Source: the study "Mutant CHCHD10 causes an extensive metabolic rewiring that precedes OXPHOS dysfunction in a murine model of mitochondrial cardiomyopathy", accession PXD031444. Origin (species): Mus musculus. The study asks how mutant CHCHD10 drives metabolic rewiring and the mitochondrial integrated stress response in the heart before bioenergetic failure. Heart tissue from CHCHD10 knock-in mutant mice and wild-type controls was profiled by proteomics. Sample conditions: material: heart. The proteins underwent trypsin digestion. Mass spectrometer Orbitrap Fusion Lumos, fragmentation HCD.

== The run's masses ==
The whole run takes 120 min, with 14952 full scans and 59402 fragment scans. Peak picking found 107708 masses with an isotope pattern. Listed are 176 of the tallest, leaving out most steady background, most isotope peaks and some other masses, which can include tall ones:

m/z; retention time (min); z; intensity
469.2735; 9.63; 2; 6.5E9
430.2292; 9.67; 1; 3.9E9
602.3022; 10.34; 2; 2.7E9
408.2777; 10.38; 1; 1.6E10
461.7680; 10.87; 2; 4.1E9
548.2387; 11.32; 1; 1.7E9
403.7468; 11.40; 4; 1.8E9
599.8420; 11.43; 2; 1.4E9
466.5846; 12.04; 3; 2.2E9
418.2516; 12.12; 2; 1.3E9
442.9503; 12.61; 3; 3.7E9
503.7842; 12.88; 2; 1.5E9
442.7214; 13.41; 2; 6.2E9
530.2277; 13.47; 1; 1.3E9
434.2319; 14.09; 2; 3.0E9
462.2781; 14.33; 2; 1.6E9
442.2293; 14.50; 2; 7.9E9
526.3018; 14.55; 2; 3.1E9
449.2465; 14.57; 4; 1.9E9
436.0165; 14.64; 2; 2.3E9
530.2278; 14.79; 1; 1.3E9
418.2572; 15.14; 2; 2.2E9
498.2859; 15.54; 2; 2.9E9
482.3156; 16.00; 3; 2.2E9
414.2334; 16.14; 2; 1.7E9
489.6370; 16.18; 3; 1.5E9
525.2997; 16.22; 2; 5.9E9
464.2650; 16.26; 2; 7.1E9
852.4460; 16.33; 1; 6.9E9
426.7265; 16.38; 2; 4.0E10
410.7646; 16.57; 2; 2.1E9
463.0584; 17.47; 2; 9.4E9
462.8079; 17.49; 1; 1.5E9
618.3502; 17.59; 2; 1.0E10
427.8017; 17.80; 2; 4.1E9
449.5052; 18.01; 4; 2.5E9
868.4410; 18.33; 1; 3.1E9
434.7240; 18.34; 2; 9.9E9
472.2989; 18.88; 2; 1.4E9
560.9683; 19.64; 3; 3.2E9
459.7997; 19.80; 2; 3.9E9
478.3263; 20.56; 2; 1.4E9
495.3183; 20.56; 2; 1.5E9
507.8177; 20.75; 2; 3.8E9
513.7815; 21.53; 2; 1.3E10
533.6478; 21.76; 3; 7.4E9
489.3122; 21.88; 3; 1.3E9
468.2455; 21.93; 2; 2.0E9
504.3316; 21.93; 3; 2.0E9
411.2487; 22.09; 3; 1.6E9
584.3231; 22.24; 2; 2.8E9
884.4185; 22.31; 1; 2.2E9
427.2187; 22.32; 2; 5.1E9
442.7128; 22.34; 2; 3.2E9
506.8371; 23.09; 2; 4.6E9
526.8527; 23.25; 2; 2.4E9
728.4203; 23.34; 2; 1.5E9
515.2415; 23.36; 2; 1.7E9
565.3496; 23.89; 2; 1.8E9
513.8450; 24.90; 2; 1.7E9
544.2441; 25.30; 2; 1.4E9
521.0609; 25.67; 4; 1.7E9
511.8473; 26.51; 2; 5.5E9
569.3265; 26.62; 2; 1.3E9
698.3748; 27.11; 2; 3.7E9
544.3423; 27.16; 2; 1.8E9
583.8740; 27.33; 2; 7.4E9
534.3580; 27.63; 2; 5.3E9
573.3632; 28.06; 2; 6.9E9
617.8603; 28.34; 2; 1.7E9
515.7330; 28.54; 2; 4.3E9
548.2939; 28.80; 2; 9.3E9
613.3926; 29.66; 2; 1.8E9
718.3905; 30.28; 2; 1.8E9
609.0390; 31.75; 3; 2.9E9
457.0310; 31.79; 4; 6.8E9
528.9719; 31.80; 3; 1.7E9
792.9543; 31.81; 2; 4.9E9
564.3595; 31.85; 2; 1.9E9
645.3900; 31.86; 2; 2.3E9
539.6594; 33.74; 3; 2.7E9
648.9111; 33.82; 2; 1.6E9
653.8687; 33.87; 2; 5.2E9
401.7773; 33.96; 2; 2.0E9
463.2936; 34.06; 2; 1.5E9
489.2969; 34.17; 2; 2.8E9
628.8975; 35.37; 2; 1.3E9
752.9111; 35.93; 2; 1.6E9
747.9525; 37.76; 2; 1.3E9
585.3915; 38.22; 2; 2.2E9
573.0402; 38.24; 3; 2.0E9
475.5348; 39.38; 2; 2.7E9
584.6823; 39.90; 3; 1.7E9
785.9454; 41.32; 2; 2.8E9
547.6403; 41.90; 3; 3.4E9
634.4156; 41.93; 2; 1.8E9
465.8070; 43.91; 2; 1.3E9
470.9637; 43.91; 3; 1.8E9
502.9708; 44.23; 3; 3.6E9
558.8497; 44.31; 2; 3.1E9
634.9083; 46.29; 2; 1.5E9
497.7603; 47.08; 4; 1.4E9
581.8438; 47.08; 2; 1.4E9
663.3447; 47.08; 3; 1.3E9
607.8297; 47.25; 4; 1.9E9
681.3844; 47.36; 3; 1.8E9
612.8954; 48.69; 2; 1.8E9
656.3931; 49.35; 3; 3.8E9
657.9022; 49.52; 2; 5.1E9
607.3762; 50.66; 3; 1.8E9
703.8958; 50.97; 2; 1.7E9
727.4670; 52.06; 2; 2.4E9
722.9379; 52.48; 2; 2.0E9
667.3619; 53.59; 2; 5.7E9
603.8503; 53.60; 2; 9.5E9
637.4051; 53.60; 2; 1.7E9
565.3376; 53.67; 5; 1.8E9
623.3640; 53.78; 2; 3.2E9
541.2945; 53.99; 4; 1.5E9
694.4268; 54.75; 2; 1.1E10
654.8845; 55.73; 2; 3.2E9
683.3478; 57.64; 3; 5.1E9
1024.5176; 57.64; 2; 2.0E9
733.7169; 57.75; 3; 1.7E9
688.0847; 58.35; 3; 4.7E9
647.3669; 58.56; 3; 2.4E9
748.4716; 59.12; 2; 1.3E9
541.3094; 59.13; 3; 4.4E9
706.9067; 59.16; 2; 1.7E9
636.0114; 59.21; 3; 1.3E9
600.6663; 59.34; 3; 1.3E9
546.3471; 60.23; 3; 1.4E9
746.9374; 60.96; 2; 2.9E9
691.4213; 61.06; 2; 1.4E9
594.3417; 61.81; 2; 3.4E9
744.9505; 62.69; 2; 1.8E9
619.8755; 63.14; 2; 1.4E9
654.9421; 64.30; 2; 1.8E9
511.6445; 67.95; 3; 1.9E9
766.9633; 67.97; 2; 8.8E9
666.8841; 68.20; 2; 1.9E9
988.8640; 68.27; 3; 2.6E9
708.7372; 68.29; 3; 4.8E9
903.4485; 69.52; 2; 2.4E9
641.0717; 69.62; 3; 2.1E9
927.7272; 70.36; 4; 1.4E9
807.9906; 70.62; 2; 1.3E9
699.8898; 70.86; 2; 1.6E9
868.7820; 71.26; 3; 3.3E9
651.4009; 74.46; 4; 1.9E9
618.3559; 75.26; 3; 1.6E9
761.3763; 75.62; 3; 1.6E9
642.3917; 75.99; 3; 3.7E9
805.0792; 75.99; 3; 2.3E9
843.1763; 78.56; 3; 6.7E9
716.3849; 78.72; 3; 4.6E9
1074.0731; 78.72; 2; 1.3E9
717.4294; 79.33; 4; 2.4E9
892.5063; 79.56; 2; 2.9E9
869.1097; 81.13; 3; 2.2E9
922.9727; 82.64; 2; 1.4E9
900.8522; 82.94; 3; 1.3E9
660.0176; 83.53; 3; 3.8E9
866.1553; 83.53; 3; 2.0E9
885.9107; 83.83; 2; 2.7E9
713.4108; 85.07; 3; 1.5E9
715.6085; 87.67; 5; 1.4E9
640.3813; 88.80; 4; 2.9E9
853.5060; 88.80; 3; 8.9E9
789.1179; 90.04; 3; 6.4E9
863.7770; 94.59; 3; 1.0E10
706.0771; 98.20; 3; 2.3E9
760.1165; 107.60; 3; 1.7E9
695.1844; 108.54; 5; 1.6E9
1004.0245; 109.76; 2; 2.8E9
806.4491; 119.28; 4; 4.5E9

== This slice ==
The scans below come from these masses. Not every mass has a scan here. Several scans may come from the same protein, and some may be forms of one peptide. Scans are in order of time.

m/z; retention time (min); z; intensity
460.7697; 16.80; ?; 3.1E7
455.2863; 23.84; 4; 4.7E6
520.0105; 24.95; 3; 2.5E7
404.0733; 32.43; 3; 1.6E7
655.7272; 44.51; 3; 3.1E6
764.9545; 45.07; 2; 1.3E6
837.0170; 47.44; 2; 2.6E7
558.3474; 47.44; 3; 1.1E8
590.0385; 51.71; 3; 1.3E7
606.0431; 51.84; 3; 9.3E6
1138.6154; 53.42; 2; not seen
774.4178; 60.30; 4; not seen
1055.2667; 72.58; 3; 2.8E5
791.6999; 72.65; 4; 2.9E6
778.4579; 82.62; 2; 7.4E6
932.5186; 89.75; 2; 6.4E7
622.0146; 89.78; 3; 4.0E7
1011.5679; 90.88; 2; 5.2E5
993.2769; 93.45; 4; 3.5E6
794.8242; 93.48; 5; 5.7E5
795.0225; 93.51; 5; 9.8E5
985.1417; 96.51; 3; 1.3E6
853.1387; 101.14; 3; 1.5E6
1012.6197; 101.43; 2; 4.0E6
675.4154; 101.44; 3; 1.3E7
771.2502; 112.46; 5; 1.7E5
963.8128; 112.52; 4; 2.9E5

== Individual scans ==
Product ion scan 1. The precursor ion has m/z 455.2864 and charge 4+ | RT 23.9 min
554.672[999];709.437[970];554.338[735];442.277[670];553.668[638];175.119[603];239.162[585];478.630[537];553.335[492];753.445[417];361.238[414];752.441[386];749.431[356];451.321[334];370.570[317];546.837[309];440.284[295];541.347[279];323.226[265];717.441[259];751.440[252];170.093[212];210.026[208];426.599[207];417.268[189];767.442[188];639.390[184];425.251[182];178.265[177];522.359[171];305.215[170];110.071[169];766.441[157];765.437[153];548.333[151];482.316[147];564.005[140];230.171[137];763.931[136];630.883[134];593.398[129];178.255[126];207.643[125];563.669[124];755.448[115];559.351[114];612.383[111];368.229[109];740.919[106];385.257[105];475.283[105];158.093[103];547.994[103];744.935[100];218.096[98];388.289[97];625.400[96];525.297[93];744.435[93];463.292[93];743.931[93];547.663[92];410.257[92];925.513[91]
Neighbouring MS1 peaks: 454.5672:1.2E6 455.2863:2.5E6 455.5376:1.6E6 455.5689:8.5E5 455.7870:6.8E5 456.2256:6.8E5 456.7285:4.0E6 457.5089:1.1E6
Peak assignments: y7 (709.437) | y4 (442.277) | y1 (175.119) | b8³⁺ (478.630) | b4³⁺ (370.570) | b4-NH3²⁺ (546.837) | y5 (541.347) | b8²⁺ (717.441) | b6³⁺ (426.599) | b6²⁺ (639.390) | y4-NH3 (425.251) | tag ion (305.215) | b3-NH3²⁺ (482.316) | b6-NH3²⁺ (630.883) | y6 (612.383) | y3-NH3 (368.229) | y3 (385.257) | y1-NH3 (158.093) | y9 (925.513)
Leading candidate: [TMTpro]-RK[TMTpro]SEPAVGPLR
Confidence in the match: 0.99

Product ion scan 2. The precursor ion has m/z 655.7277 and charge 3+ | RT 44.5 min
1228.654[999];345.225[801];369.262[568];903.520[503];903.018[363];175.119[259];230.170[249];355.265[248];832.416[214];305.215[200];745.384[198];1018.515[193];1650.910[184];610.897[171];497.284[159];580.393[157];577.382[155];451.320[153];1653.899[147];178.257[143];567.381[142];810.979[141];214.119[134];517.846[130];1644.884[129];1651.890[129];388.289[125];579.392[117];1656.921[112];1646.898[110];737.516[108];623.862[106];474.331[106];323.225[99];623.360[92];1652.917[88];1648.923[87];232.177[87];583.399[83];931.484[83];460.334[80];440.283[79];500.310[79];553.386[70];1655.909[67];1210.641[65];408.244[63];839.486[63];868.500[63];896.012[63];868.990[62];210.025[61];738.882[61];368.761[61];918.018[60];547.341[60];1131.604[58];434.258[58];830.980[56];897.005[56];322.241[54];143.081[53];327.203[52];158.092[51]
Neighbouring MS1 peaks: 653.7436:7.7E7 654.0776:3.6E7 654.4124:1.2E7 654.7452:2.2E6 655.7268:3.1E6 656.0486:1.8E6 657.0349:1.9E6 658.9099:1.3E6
Peak assignments: y12 (1228.654) | y3 (345.225) | b1²⁺ (369.262) | y1 (175.119) | y8 (832.416) | tag ion (305.215) | y7 (745.384) | y10 (1018.515) | b6²⁺ (610.897) | b5²⁺ (567.381) | b10²⁺ (810.979) | b4²⁺ (517.846) | b1 (737.516) | b3²⁺ (474.331) | y9 (931.484) | y12-H2O (1210.641) | b11²⁺ (839.486) | y11 (1131.604) | b11-NH3²⁺ (830.980) | y1-NH3 (158.092)
Leading candidate: [TMTpro]-K[TMTpro]PLSVSPSTDGLR
Confidence in the match: 0.99

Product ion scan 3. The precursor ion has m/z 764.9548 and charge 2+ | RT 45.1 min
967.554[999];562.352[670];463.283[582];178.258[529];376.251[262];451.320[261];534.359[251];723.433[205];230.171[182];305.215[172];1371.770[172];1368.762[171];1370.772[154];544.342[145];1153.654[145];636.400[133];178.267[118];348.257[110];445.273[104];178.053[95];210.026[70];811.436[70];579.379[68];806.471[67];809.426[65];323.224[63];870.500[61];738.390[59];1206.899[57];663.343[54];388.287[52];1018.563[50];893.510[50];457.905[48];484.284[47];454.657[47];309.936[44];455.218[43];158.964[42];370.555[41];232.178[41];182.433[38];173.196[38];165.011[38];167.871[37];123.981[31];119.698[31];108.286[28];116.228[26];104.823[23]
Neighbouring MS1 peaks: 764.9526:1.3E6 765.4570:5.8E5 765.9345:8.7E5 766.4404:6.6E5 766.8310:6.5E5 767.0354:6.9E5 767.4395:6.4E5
Peak assignments: y6 (967.554) | b3 (562.352) | b2 (463.283) | b1 (376.251) | y1 (451.320) | a3 (534.359) | y4 (723.433) | tag ion (305.215) | b3-H2O (544.342) | y8 (1153.654) | y3 (636.400) | a1 (348.257) | b2-H2O (445.273) | y2 (579.379) | b5 (806.471) | y5 (870.500) | b6 (893.510) | y6²⁺ (484.284)
Leading candidate: [TMTpro]-ASVPFSGQK[TMTpro]
Confidence in the match: 0.99

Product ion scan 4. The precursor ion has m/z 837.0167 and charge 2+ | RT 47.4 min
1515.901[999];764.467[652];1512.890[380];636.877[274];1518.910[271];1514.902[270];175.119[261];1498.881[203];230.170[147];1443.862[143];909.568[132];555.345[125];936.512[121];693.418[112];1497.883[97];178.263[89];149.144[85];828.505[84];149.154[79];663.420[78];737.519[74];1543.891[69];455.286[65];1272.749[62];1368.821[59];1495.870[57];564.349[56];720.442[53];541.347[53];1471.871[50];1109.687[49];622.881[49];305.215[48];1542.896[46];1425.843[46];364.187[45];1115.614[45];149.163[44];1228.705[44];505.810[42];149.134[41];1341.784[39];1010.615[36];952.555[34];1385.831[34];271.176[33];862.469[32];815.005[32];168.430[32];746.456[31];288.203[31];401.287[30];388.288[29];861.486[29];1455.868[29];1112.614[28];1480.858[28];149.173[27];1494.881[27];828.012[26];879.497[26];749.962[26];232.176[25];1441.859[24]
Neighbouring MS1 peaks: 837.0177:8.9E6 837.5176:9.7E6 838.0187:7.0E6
Peak assignments: y6 (764.467) | b6²⁺ (636.877) | y1 (175.119) | b3 (909.568) | b5²⁺ (555.345) | y8 (936.512) | b7²⁺ (693.418) | precursor-NH3²⁺ (828.505) | y5 (663.420) | b1 (737.519) | b6 (1272.749) | y4 (564.349) | b5 (1109.687) | tag ion (305.215) | TVY internal (364.187) | b4²⁺ (505.810) | b4 (1010.615) | b7 (1385.831) | y2-NH3 (271.176) | y7-NH3 (862.469) | y6-H2O (746.456) | y2 (288.203) | y3 (401.287) | y7-H2O (861.486) | precursor-H2O²⁺ (828.012) | y7 (879.497) | b8²⁺ (749.962)
Leading candidate: [TMTpro]-K[TMTpro]GDTVYILR
Confidence in the match: 0.99

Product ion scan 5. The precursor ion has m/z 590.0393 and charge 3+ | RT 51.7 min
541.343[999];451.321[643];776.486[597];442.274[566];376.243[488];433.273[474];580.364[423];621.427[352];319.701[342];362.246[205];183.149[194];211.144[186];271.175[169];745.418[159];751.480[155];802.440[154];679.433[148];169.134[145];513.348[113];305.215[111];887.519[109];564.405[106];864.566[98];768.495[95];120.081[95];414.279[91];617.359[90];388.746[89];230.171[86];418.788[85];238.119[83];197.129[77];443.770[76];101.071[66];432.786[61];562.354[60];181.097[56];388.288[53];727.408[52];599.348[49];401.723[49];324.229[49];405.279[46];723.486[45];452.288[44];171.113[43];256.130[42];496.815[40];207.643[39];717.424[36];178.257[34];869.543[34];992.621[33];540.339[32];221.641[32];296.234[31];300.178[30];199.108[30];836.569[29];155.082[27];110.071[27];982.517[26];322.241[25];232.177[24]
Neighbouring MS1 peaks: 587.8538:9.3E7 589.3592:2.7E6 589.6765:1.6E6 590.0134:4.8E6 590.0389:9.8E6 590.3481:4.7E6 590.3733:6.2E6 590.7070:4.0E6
Peak assignments: b2 (541.343) | y1 (451.321) | y4 (776.486) | b1 (442.274) | b4²⁺ (376.243) | y2 (580.364) | b3²⁺ (319.701) | PL-CO internal (183.149) | PL internal (211.144) | b2²⁺ (271.175) | b4 (751.480) | y3 (679.433) | VP-CO internal (169.134) | a2 (513.348) | tag ion (305.215) | y5-NH3 (887.519) | b5 (864.566) | a1 (414.279) | y4²⁺ (388.746) | VP internal (197.129) | y5-H2O²⁺ (443.770) | Imm-Q (101.071) | b5²⁺ (432.786) | y2-H2O (562.354) | PLI internal (324.229) | a4 (723.486) | PLIQ internal (452.288) | b6²⁺ (496.815) | b6 (992.621) | b1²⁺ (221.641) | a5 (836.569) | Imm-H (110.071)
Leading candidate: [TMTpro]-HVPLIQPVEK[TMTpro]
Confidence in the match: 0.99
Apparently also in the isolation window: [TMTpro]-QPSQGPTFGIK[TMTpro], 3+, precursor 590.01. Ions: y2 (564.405) | b3 (617.359) | y3 (621.427) | b4 (745.418) | y4 (768.495) | b5 (802.440) | y5 (869.543)

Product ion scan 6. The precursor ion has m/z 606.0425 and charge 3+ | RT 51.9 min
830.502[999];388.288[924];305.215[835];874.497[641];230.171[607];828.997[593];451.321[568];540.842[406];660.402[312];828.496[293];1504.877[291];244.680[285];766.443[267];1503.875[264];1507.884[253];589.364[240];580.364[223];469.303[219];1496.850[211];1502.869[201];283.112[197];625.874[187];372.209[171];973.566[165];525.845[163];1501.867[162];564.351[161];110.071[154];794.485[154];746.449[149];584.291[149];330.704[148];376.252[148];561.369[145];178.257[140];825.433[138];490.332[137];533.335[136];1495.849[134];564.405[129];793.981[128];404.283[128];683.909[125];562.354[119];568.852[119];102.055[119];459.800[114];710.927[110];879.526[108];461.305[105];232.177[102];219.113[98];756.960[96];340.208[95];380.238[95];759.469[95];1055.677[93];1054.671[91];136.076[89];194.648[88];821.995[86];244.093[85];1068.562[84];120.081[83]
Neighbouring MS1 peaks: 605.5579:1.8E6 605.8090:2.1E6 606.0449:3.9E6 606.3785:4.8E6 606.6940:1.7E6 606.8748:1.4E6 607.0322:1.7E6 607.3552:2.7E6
Peak assignments: tag ion (305.215) | y1 (451.321) | y3 (766.443) | y2 (580.364) | b3²⁺ (469.303) | b4²⁺ (525.845) | b1 (376.252) | y2-H2O (562.354) | Imm-E (102.055) | y4 (879.526)
Leading candidate: [TMTpro]-AK[TMTpro]ELWEK[TMTpro]
Confidence in the match: 0.85

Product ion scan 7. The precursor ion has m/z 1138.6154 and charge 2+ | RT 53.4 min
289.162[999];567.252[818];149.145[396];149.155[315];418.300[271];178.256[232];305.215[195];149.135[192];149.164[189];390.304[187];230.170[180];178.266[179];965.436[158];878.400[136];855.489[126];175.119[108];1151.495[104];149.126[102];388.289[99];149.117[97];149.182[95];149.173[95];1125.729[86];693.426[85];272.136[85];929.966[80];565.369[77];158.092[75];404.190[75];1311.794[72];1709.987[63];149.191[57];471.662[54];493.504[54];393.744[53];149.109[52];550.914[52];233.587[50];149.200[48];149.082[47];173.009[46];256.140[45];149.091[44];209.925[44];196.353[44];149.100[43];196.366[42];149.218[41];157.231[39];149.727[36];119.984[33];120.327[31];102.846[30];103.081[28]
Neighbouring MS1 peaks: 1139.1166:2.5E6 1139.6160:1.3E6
Peak assignments: y3 (289.162) | y5 (567.252) | b1 (418.300) | tag ion (305.215) | a1 (390.304) | y9 (965.436) | y8 (878.400) | b10²⁺ (855.489) | y1 (175.119) | y11 (1151.495) | b4 (1125.729) | b3 (693.426) | y3-NH3 (272.136) | y14²⁺ (929.966) | b2 (565.369) | y1-NH3 (158.092) | y4 (404.190) | b6 (1311.794) | b10 (1709.987)
Leading candidate: [TMTpro]-IFQK[TMTpro]GESPVDYDGGR
Confidence in the match: 0.99

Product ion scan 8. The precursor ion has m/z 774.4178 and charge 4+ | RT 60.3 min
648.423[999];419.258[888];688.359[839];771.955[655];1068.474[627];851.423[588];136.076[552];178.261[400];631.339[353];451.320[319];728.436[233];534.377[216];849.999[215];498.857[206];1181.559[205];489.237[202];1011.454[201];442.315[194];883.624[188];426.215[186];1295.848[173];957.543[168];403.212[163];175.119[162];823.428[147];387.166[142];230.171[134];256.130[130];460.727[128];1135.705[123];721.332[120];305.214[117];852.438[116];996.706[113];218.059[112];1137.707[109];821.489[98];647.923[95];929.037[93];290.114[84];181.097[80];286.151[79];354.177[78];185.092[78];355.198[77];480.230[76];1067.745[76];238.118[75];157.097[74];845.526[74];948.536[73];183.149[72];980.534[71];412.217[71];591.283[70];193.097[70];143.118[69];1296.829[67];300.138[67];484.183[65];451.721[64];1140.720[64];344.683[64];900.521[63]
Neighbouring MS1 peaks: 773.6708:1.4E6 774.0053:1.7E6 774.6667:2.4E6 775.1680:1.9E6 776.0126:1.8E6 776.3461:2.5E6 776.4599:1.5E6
Peak assignments: y6²⁺ (648.423) | b1 (419.258) | b4 (688.359) | y8²⁺ (771.955) | b7 (1068.474) | b5 (851.423) | Imm-Y (136.076) | b3 (631.339) | y1 (451.320) | y7²⁺ (728.436) | y4²⁺ (534.377) | y10²⁺ (849.999) | y3²⁺ (498.857) | b8 (1181.559) | b6 (1011.454) | y2²⁺ (442.315) | y2 (883.624) | y6 (1295.848) | y13²⁺ (957.543) | a5 (823.428) | tag ion (305.214) | y3 (996.706) | C[Carbamidomethyl]G internal (218.059) | y9²⁺ (821.489) | y12²⁺ (929.037) | y4 (1067.745) | GV internal (157.097) | PMAIK[TMTpro] internal (845.526) | y13-H2O²⁺ (948.536) | PMA internal (300.138) | y11²⁺ (900.521)
Leading candidate: [TMTpro]-NPDGYC[Carbamidomethyl]GLGGTGVSC[Carbamidomethyl]PMAIK[TMTpro]K[TMTpro]
Confidence in the match: 0.99

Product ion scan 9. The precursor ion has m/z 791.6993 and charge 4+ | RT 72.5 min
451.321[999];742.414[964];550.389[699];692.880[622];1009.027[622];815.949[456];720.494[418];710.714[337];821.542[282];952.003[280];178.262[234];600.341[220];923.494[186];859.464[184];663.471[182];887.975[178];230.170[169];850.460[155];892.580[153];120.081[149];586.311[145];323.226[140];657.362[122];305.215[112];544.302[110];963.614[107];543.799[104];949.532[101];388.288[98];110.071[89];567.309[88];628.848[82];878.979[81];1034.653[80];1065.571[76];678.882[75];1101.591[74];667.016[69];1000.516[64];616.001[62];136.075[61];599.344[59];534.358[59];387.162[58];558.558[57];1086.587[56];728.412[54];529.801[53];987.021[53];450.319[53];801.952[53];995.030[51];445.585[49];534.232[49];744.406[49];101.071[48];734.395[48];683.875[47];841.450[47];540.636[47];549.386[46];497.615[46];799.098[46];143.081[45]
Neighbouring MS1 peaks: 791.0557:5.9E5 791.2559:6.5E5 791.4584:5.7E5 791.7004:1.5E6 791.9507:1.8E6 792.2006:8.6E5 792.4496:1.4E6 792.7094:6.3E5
Peak assignments: y1 (451.321) | b12²⁺ (742.414) | y2 (550.389) | b11²⁺ (692.880) | b18²⁺ (1009.027) | b13²⁺ (815.949) | y4 (720.494) | b19³⁺ (710.714) | y5 (821.542) | b17²⁺ (952.003) | b8²⁺ (600.341) | b16²⁺ (923.494) | b14²⁺ (859.464) | y3 (663.471) | b15²⁺ (887.975) | b14-H2O²⁺ (850.460) | y6 (892.580) | Imm-F (120.081) | b10²⁺ (657.362) | tag ion (305.215) | b13³⁺ (544.302) | y7 (963.614) | b7²⁺ (543.799) | b6 (949.532) | Imm-H (110.071) | b9²⁺ (628.848) | y8 (1034.653) | b19²⁺ (1065.571) | b18-NH3²⁺ (1000.516) | b16³⁺ (616.001) | b2 (534.358) | b7 (1086.587) | Imm-Q (101.071) | b20³⁺ (734.395) | b11-H2O²⁺ (683.875) | AA internal (143.081)
Leading candidate: TK[TMTpro]EQASHLGGAVFSGAGNIAAATGLVK[TMTpro]
Confidence in the match: 0.99

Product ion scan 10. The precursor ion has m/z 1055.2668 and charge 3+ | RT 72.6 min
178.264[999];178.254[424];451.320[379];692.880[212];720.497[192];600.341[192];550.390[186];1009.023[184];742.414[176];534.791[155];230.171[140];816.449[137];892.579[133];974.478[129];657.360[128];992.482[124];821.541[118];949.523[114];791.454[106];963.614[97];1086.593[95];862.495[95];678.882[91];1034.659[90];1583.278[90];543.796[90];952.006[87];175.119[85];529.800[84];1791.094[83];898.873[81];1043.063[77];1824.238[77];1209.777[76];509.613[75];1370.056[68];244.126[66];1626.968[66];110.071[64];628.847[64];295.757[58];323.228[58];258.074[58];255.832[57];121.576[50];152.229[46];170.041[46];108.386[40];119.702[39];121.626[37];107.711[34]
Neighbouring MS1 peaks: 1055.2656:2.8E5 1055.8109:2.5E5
The same neutral mass as scan 9, in a different charge state and at about the same time. The peaks in common include scan 9's b18²⁺, y1, y2, y4, y5, y6, y7 and y8.
Peak assignments: y1 (451.320) | b11²⁺ (692.880) | y4 (720.497) | b8²⁺ (600.341) | y2 (550.390) | b18²⁺ (1009.023) | b12²⁺ (742.414) | b7-H2O²⁺ (534.791) | y6 (892.579) | b10²⁺ (657.360) | y5 (821.541) | b6 (949.523) | b4 (791.454) | y7 (963.614) | b7 (1086.593) | b5 (862.495) | y8 (1034.659) | b7²⁺ (543.796) | b17²⁺ (952.006) | Imm-H (110.071) | b9²⁺ (628.847)
Leading candidate: TK[TMTpro]EQASHLGGAVFSGAGNIAAATGLVK[TMTpro]
Confidence in the match: 0.98

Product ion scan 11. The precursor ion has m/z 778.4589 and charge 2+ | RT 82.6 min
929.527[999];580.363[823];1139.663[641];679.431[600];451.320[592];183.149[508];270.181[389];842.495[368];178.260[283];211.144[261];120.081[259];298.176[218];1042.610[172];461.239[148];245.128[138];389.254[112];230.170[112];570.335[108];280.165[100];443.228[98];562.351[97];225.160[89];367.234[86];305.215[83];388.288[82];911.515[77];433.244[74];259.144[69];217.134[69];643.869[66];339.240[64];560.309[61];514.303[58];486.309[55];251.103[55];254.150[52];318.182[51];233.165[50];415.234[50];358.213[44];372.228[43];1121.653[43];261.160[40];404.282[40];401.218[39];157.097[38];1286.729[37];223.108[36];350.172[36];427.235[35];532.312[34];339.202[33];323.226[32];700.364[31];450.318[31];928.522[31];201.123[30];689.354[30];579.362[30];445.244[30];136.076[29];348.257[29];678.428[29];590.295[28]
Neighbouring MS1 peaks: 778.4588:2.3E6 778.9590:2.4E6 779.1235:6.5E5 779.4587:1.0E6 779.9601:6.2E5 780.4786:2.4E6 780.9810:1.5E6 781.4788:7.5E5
Peak assignments: y5 (929.527) | y2 (580.363) | y7 (1139.663) | y3 (679.431) | y1 (451.320) | PI-CO internal (183.149) | b3 (270.181) | y4 (842.495) | PI internal (211.144) | Imm-F (120.081) | PIS internal (298.176) | y6 (1042.610) | PISY internal (461.239) | FP internal (245.128) | y7²⁺ (570.335) | PIS-H2O internal (280.165) | y2-H2O (562.351) | tag ion (305.215) | y5-H2O (911.515) | FP-CO internal (217.134) | y8²⁺ (643.869) | PISYV internal (560.309) | b5 (514.303) | a5 (486.309) | SY internal (251.103) | GIF internal (318.182) | IF-CO internal (233.165) | GIFP internal (415.234) | IFP internal (358.213) | y7-H2O (1121.653) | IF internal (261.160) | b2 (157.097) | y8 (1286.729) | SY-CO internal (223.108) | SYV internal (350.172) | IS internal (201.123) | PISYVE internal (689.354) | FPIS internal (445.244) | Imm-Y (136.076)
Leading candidate: VGIFPISYVEK[TMTpro]
Confidence in the match: 0.99

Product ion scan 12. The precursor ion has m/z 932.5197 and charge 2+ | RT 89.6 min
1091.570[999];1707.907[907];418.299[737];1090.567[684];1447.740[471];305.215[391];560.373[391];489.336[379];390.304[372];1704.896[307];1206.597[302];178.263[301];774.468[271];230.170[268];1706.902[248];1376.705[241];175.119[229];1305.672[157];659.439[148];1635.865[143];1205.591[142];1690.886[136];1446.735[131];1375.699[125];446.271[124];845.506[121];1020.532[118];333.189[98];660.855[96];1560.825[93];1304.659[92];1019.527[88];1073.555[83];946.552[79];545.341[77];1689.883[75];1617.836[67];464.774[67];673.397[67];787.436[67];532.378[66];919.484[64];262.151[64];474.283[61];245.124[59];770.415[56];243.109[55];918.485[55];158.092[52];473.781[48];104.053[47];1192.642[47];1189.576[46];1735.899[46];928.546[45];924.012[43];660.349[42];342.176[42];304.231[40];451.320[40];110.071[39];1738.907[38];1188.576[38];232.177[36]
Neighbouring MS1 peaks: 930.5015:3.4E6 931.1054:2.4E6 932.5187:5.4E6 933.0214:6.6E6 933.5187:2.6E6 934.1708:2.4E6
Peak assignments: b1 (418.299) | y10 (1090.567) | tag ion (305.215) | b3 (560.373) | b2 (489.336) | a1 (390.304) | b5 (774.468) | y1 (175.119) | b4 (659.439) | y11 (1205.591) | y14 (1446.735) | y13 (1375.699) | y4 (446.271) | b6 (845.506) | y3 (333.189) | y12 (1304.659) | y9 (1019.527) | b7 (946.552) | y5 (545.341) | y6 (673.397) | y7 (787.436) | a3 (532.378) | y8 M+1 (919.484) | y2 (262.151) | y2-NH3 (245.124) | y7-NH3 (770.415) | NQ internal (243.109) | y8 (918.485) | y1-NH3 (158.092) | Imm-M (104.053) | y11-NH3 M+1 (1189.576) | b7-H2O (928.546) | precursor-NH3²⁺ (924.012) | NQV internal (342.176) | y11-NH3 (1188.576)
Leading candidate: [TMTpro]-LAAVDATMNQVLASR
Confidence in the match: 0.99

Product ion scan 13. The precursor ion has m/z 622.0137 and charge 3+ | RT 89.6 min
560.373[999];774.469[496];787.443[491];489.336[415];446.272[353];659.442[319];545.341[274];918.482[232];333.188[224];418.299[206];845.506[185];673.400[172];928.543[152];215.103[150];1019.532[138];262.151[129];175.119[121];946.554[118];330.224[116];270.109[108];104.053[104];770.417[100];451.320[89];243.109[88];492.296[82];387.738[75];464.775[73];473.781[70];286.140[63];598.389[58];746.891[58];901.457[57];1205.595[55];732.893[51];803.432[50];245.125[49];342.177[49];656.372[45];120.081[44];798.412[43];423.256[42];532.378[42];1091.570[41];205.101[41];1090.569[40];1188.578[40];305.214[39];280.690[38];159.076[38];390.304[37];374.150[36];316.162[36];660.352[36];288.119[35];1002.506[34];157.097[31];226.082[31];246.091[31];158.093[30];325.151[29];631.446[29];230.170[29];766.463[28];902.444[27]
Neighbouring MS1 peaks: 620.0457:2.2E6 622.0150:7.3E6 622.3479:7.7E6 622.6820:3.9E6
The same neutral mass as scan 12, at another charge and at about the same time. The peaks in common include that scan's y4, y5, y6, y7, y8, y9, y10 and y11.
Peak assignments: b3 (560.373) | b5 (774.469) | y7 (787.443) | b2 (489.336) | y4 (446.272) | b4 (659.442) | y5 (545.341) | y8 (918.482) | y3 (333.188) | b1 (418.299) | b6 (845.506) | y6 (673.400) | b7-H2O (928.543) | VD internal (215.103) | y9 (1019.532) | y2 (262.151) | y1 (175.119) | b7 (946.554) | DAT-H2O internal (270.109) | Imm-M (104.053) | y7-NH3 (770.417) | NQ internal (243.109) | AVD internal (286.140) | y8-NH3 (901.457) | y11 (1205.595) | y2-NH3 (245.125) | NQV internal (342.177) | y6-NH3 (656.372) | a3 (532.378) | y10 M+1 (1091.570) | y10 (1090.569) | y11-NH3 (1188.578) | tag ion (305.214) | AS internal (159.076) | a1 (390.304) | MNQ internal (374.150) | y3-NH3 (316.162) | DAT internal (288.119) | y9-NH3 (1002.506) | MN internal (246.091) | y1-NH3 (158.093) | a4 (631.446)
Leading candidate: [TMTpro]-LAAVDATMNQVLASR
Confidence in the match: 0.99

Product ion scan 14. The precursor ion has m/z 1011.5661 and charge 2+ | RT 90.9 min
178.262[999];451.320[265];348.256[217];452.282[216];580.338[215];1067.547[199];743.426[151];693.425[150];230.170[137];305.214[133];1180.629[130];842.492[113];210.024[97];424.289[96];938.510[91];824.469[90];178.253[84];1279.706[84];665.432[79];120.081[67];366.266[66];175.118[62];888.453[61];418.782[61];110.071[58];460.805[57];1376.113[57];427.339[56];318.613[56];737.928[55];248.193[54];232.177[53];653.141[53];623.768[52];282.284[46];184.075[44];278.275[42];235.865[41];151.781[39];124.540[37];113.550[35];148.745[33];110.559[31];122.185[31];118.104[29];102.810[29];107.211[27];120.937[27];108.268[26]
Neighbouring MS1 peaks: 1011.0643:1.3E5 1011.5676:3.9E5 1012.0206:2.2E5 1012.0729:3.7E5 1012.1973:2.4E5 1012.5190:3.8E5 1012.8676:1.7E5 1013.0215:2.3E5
Peak assignments: y1 (451.320) | b1 (452.282) | b2 (580.338) | b6 (1067.547) | y3 (743.426) | b3 (693.425) | tag ion (305.214) | b7 (1180.629) | y4 (842.492) | a1 (424.289) | b5 (938.510) | b4 (824.469) | b8 (1279.706) | a3 (665.432) | Imm-F (120.081)
Leading candidate: [TMTpro]-FQIMNEIVYEK[TMTpro]
Confidence in the match: 0.99

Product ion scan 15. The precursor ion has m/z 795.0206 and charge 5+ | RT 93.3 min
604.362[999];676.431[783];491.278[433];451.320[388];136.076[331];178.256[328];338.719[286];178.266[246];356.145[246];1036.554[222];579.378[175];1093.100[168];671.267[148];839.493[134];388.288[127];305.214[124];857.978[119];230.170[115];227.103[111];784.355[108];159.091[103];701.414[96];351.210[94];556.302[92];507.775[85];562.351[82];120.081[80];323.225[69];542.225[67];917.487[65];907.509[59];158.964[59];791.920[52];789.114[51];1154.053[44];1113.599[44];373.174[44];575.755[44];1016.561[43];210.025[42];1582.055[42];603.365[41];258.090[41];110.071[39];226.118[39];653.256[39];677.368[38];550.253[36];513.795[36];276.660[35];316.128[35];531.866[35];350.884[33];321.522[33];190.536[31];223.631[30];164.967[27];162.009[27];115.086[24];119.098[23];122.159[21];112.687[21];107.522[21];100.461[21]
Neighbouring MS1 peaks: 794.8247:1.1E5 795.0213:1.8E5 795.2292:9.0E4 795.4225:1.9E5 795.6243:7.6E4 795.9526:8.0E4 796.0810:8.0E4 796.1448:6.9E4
Peak assignments: b3 (604.362) | y3 (676.431) | b2 (491.278) | y1 (451.320) | Imm-Y (136.076) | y3²⁺ (338.719) | PEE internal (356.145) | b13²⁺ (1036.554) | y2 (579.378) | b14²⁺ (1093.100) | PEEWE internal (671.267) | y4 (839.493) | tag ion (305.214) | b10²⁺ (857.978) | PE internal (227.103) | PEEWEL internal (784.355) | Imm-W (159.091) | b4 (701.414) | y2-NH3 (562.351) | PEEW internal (542.225) | PEEEK[TMTpro] internal (917.487) | b11²⁺ (907.509) | PEEEK[TMTpro]V internal (1016.561) | PQ internal (226.118) | PPPEE internal (550.253) | EW internal (316.128)
Leading candidate: [TMTpro]-ADLPPPEEEK[TMTpro]VEEIPEEWELYYPQK[TMTpro] isolated at M+1
Confidence in the match: 0.90

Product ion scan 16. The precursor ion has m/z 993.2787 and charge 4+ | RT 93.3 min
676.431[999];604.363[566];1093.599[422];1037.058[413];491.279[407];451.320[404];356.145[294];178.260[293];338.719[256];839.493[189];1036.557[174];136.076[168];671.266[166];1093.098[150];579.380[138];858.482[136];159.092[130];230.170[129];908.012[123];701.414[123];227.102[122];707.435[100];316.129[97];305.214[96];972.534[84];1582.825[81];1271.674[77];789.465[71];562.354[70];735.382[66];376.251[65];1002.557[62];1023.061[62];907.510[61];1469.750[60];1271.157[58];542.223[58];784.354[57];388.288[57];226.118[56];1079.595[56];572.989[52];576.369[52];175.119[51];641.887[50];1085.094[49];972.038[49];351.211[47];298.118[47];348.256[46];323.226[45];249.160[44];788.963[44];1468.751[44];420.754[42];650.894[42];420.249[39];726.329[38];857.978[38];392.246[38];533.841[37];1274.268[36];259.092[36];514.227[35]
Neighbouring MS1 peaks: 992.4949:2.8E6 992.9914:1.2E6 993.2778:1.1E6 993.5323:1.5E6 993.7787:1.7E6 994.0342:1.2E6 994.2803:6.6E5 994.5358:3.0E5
Peak assignments: y3 (676.431) | b3 (604.363) | b13²⁺ M+1 (1037.058) | b2 (491.279) | y1 (451.320) | PEE internal (356.145) | y3²⁺ (338.719) | y4 (839.493) | b13²⁺ (1036.557) | Imm-Y (136.076) | PEEWE internal (671.266) | b14²⁺ (1093.098) | y2 (579.380) | Imm-W (159.092) | b11²⁺ M+1 (908.012) | b4 (701.414) | PE internal (227.102) | EW internal (316.129) | tag ion (305.214) | b12²⁺ M+1 (972.534) | y2-NH3 (562.354) | b1 (376.251) | y5 (1002.557) | b11²⁺ (907.510) | PEEW internal (542.223) | PEEWEL internal (784.354) | PQ internal (226.118) | a3 (576.369) | b12²⁺ (972.038) | EW-H2O internal (298.118) | a1 (348.256) | y4²⁺ M+1 (420.754) | y4²⁺ (420.249) | b10²⁺ (857.978) | EE internal (259.092)
Leading candidate: [TMTpro]-ADLPPPEEEK[TMTpro]VEEIPEEWELYYPQK[TMTpro]
Confidence in the match: 0.99

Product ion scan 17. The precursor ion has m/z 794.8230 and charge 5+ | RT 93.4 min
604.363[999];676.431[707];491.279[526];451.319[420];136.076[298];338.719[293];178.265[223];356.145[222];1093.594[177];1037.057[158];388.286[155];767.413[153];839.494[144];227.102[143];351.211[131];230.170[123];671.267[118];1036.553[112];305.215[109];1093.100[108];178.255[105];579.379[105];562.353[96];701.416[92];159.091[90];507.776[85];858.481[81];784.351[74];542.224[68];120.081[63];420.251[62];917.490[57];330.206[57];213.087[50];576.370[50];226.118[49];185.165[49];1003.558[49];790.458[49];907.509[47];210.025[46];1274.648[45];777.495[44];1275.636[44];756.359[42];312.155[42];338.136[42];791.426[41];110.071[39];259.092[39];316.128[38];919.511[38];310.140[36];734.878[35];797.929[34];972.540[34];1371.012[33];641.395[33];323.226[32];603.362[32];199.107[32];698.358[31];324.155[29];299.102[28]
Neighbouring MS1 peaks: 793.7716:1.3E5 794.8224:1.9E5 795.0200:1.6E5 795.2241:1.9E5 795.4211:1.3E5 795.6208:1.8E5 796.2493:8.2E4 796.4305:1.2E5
The same neutral mass as scan 16, in a different charge state and at about the same time. Recurring here: that scan's b13²⁺, b14²⁺, y1, y2, y3, y3²⁺, y4 and y4²⁺.
Peak assignments: b3 (604.363) | y3 (676.431) | b2 (491.279) | y1 (451.319) | Imm-Y (136.076) | y3²⁺ (338.719) | PEE internal (356.145) | b14²⁺ M+1 (1093.594) | b13²⁺ M+1 (1037.057) | y4 (839.494) | PE internal (227.102) | PEEWE internal (671.267) | b13²⁺ (1036.553) | tag ion (305.215) | b14²⁺ (1093.100) | y2 (579.379) | y2-NH3 (562.353) | b4 (701.416) | Imm-W (159.091) | PEEWEL internal (784.351) | PEEW internal (542.224) | y4²⁺ (420.251) | PEEEK[TMTpro] internal (917.490) | y3-NH3²⁺ (330.206) | a3 (576.370) | PQ internal (226.118) | EEK[TMTpro]V internal (790.458) | b11²⁺ (907.509) | PEE-H2O internal (338.136) | EE internal (259.092) | EW internal (316.128) | PE-CO internal (199.107) | PPE internal (324.155)
Leading candidate: [TMTpro]-ADLPPPEEEK[TMTpro]VEEIPEEWELYYPQK[TMTpro]
Confidence in the match: 0.90

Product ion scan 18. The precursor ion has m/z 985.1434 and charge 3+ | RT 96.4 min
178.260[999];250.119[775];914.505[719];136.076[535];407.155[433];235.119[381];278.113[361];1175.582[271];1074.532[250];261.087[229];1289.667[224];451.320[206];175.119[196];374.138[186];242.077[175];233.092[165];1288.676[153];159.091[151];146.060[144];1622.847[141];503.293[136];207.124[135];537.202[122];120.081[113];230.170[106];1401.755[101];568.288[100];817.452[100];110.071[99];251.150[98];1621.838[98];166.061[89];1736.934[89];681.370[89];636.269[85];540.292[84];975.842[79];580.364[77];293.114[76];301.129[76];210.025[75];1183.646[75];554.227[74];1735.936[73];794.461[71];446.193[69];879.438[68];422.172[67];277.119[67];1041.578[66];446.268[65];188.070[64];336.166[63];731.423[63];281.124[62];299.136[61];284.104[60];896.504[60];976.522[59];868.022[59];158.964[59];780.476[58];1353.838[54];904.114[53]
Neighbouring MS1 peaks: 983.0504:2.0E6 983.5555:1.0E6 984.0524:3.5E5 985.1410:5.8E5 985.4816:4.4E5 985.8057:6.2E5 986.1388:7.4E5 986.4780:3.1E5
Peak assignments: nothing assigned
Leading candidate: unassigned

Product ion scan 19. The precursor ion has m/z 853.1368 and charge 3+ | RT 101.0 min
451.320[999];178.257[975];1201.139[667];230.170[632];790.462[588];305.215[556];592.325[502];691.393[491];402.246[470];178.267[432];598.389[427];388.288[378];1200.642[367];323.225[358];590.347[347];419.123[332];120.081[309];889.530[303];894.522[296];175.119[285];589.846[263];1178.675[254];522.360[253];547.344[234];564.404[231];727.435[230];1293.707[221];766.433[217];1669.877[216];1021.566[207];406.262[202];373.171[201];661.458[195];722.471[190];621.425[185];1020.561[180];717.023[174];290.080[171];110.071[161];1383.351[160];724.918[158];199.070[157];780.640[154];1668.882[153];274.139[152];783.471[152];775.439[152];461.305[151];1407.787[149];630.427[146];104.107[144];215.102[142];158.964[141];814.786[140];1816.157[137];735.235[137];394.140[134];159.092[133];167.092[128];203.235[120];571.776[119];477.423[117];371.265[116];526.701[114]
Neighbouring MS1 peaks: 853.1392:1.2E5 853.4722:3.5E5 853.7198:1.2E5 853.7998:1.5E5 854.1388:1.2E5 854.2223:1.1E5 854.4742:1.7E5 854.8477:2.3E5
Peak assignments: b5 (790.462) | tag ion (305.215) | b3 (592.325) | b4 (691.393) | y3 (402.246) | y8²⁺ M+1 (590.347) | b6 (889.530) | y1 (175.119) | y8²⁺ (589.846) | y8 (1178.675) | y9 (1293.707) | y12 M+1 (1669.877) | b7 M+1 (1021.566) | b1 (406.262) | b7 (1020.561) | y12 (1668.882)
Leading candidate: [TMTpro]-TADVVVMMLDATK[TMTpro]GDVQR
Confidence in the match: 0.99

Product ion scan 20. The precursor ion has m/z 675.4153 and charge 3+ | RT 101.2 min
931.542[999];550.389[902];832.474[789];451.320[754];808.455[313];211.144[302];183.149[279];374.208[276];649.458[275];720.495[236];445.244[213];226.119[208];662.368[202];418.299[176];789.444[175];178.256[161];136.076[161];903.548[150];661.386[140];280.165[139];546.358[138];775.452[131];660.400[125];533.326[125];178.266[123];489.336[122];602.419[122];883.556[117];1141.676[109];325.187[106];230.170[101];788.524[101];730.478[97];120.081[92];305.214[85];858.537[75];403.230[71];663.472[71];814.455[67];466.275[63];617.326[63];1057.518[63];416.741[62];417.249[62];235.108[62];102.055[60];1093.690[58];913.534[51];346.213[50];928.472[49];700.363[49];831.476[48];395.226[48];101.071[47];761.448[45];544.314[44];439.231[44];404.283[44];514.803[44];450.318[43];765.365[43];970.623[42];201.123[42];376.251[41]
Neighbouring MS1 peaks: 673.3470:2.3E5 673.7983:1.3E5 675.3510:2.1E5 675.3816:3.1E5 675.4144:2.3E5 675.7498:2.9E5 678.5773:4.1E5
Peak assignments: b6 (931.542) | y2 (550.389) | b5 (832.474) | y1 (451.320) | PL internal (211.144) | PL-CO internal (183.149) | PLY internal (374.208) | y3 (649.458) | y4 (720.495) | PLYA internal (445.244) | b3 (662.368) | b1 (418.299) | Imm-Y (136.076) | a6 (903.548) | b4 (775.452) | b2 (533.326) | y5 (883.556) | b8 (1141.676) | tag ion (305.214) | YA internal (235.108) | Imm-E (102.055) | y7 (1093.690) | b6-H2O (913.534) | PLYAV internal (544.314)
Leading candidate: [TMTpro]-LDELGVPLYAVVK[TMTpro]
Confidence in the match: 0.99
Apparently also in the isolation window: [TMTpro]-LQNEIEDLM[Oxidation]VDVER, 3+, precursor 675.02. Ions: y3 (403.230) | b2 (546.358) | y5 (617.326) | b3 (660.400) | b4 (789.444)

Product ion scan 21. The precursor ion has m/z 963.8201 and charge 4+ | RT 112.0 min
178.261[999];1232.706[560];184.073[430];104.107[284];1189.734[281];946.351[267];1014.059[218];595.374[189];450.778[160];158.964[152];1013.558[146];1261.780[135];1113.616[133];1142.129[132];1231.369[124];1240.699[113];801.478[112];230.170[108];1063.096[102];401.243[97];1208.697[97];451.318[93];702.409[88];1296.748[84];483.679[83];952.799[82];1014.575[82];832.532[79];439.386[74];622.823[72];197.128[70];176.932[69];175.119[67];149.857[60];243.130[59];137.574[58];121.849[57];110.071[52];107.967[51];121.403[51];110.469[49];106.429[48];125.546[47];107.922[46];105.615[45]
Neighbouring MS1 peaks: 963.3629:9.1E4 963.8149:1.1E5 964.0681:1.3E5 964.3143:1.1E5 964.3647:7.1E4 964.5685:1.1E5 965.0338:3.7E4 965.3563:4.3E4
Peak assignments: y7 (1189.734) | b16²⁺ M+1 (1014.059) | y7²⁺ (595.374) | b16²⁺ (1013.558) | b18²⁺ (1113.616) | b19²⁺ (1142.129) | b6 (801.478) | b17²⁺ (1063.096) | b5 (702.409) | y4 (832.532) | y1 (175.119)
Leading candidate: [TMTpro]-SGGPVVVLVQLEREEEVTGPVIAPLFPQK[TMTpro]R
Confidence in the match: 0.90

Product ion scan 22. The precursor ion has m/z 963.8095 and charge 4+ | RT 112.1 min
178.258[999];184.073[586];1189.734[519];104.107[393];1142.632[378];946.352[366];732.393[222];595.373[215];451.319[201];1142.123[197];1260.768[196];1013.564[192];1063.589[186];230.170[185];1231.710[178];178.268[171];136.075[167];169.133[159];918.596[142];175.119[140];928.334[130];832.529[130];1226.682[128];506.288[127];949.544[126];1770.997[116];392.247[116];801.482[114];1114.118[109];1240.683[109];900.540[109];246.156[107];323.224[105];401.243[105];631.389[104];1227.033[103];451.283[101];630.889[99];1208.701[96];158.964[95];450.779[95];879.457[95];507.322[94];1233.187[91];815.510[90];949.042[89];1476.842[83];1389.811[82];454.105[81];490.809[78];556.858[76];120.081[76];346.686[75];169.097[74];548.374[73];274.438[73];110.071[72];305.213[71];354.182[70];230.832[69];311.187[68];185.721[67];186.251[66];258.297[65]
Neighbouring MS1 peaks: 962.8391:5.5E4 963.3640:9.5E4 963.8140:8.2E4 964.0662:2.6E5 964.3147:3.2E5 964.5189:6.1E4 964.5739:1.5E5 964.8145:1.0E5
The same precursor as scan 21 and at about the same time. Shared peaks include that scan's b6, b16²⁺, b19²⁺, y1, y4, y7 and y7²⁺.
Peak assignments: y7 (1189.734) | b19²⁺ M+1 (1142.632) | y7²⁺ (595.373) | b19²⁺ (1142.123) | y8 (1260.768) | b16²⁺ (1013.564) | y1 (175.119) | y4 (832.529) | b3 (506.288) | b15²⁺ M+1 (949.544) | b1 (392.247) | b6 (801.482) | b7 (900.540) | y8²⁺ M+1 (631.389) | y8²⁺ (630.889) | y4-NH3 (815.510) | b15²⁺ (949.042) | y23²⁺ (1476.842) | Imm-F (120.081) | tag ion (305.213)
Leading candidate: [TMTpro]-SGGPVVVLVQLEREEEVTGPVIAPLFPQK[TMTpro]R
Confidence in the match: 0.90

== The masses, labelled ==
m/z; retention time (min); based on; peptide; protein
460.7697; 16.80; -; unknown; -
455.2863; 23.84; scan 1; [TMTpro]-RK[TMTpro]SEPAVGPLR; Sorbs2
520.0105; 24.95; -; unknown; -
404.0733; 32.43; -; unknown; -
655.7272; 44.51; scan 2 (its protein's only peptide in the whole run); [TMTpro]-K[TMTpro]PLSVSPSTDGLR; Sorbs2 (or a close relative) (rests on one peptide)
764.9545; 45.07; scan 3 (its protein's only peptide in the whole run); [TMTpro]-ASVPFSGQK[TMTpro]; Pepd (rests on one peptide)
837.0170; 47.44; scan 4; [TMTpro]-K[TMTpro]GDTVYILR; Sorbs2
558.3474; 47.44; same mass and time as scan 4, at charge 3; [TMTpro]-K[TMTpro]GDTVYILR; Sorbs2
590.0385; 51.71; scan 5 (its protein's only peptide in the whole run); [TMTpro]-HVPLIQPVEK[TMTpro]; Fetub (rests on one peptide)
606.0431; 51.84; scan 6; [TMTpro]-AK[TMTpro]ELWEK[TMTpro]; Prxl2a
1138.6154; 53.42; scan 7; [TMTpro]-IFQK[TMTpro]GESPVDYDGGR; Pdia6
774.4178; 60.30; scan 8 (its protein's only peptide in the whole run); [TMTpro]-NPDGYC[Carbamidomethyl]GLGGTGVSC[Carbamidomethyl]PMAIK[TMTpro]K[TMTpro]; Msra (rests on one peptide)
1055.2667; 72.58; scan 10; TK[TMTpro]EQASHLGGAVFSGAGNIAAATGLVK[TMTpro]; Sncb
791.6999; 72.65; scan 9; TK[TMTpro]EQASHLGGAVFSGAGNIAAATGLVK[TMTpro]; Sncb
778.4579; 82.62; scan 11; VGIFPISYVEK[TMTpro]; Sorbs2
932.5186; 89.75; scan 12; [TMTpro]-LAAVDATMNQVLASR; a variant or close relative of Pdia6
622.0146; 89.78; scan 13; [TMTpro]-LAAVDATMNQVLASR; a variant or close relative of Pdia6
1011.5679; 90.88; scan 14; [TMTpro]-FQIMNEIVYEK[TMTpro]; Snrnp200
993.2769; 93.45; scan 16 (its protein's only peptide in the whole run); [TMTpro]-ADLPPPEEEK[TMTpro]VEEIPEEWELYYPQK[TMTpro]; Ecsit (rests on one peptide)
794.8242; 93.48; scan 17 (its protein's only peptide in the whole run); [TMTpro]-ADLPPPEEEK[TMTpro]VEEIPEEWELYYPQK[TMTpro]; Ecsit (rests on one peptide)
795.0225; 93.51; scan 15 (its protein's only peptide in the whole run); [TMTpro]-ADLPPPEEEK[TMTpro]VEEIPEEWELYYPQK[TMTpro] isolated at M+1; Ecsit (rests on one peptide)
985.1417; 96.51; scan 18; unknown; -
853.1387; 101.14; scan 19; [TMTpro]-TADVVVMMLDATK[TMTpro]GDVQR; Drg2
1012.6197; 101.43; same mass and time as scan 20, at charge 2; [TMTpro]-LDELGVPLYAVVK[TMTpro]; Prxl2a
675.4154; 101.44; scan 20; [TMTpro]-LDELGVPLYAVVK[TMTpro]; Prxl2a
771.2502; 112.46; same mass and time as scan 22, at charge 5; [TMTpro]-SGGPVVVLVQLEREEEVTGPVIAPLFPQK[TMTpro]R; Snrnp200
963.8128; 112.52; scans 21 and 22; [TMTpro]-SGGPVVVLVQLEREEEVTGPVIAPLFPQK[TMTpro]R; Snrnp200

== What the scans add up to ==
- Scans 1, 4 and 11: 3 peptides of Sorbin and SH3 domain-containing protein 2 (Sorbs2, Q3UTJ2). These scans cover residues 337-347, 966-974 and 989-999 of its 1180 residues.
- Scans 6 and 20: 2 peptides of Peroxiredoxin-like 2A (Prxl2a, Q9CYH2). These scans cover residues 55-61 and 91-103 of its 218 residues.
- Scans 7, 12 and 13: 2 peptides of Protein disulfide-isomerase A6 (Pdia6, Q922R8) or of its close relatives.
- Scans 14, 21 and 22: 2 peptides of U5 small nuclear ribonucleoprotein 200 kDa helicase (Snrnp200, Q6P4T2). These scans cover residues 701-711 and 2031-2060 of its 2136 residues.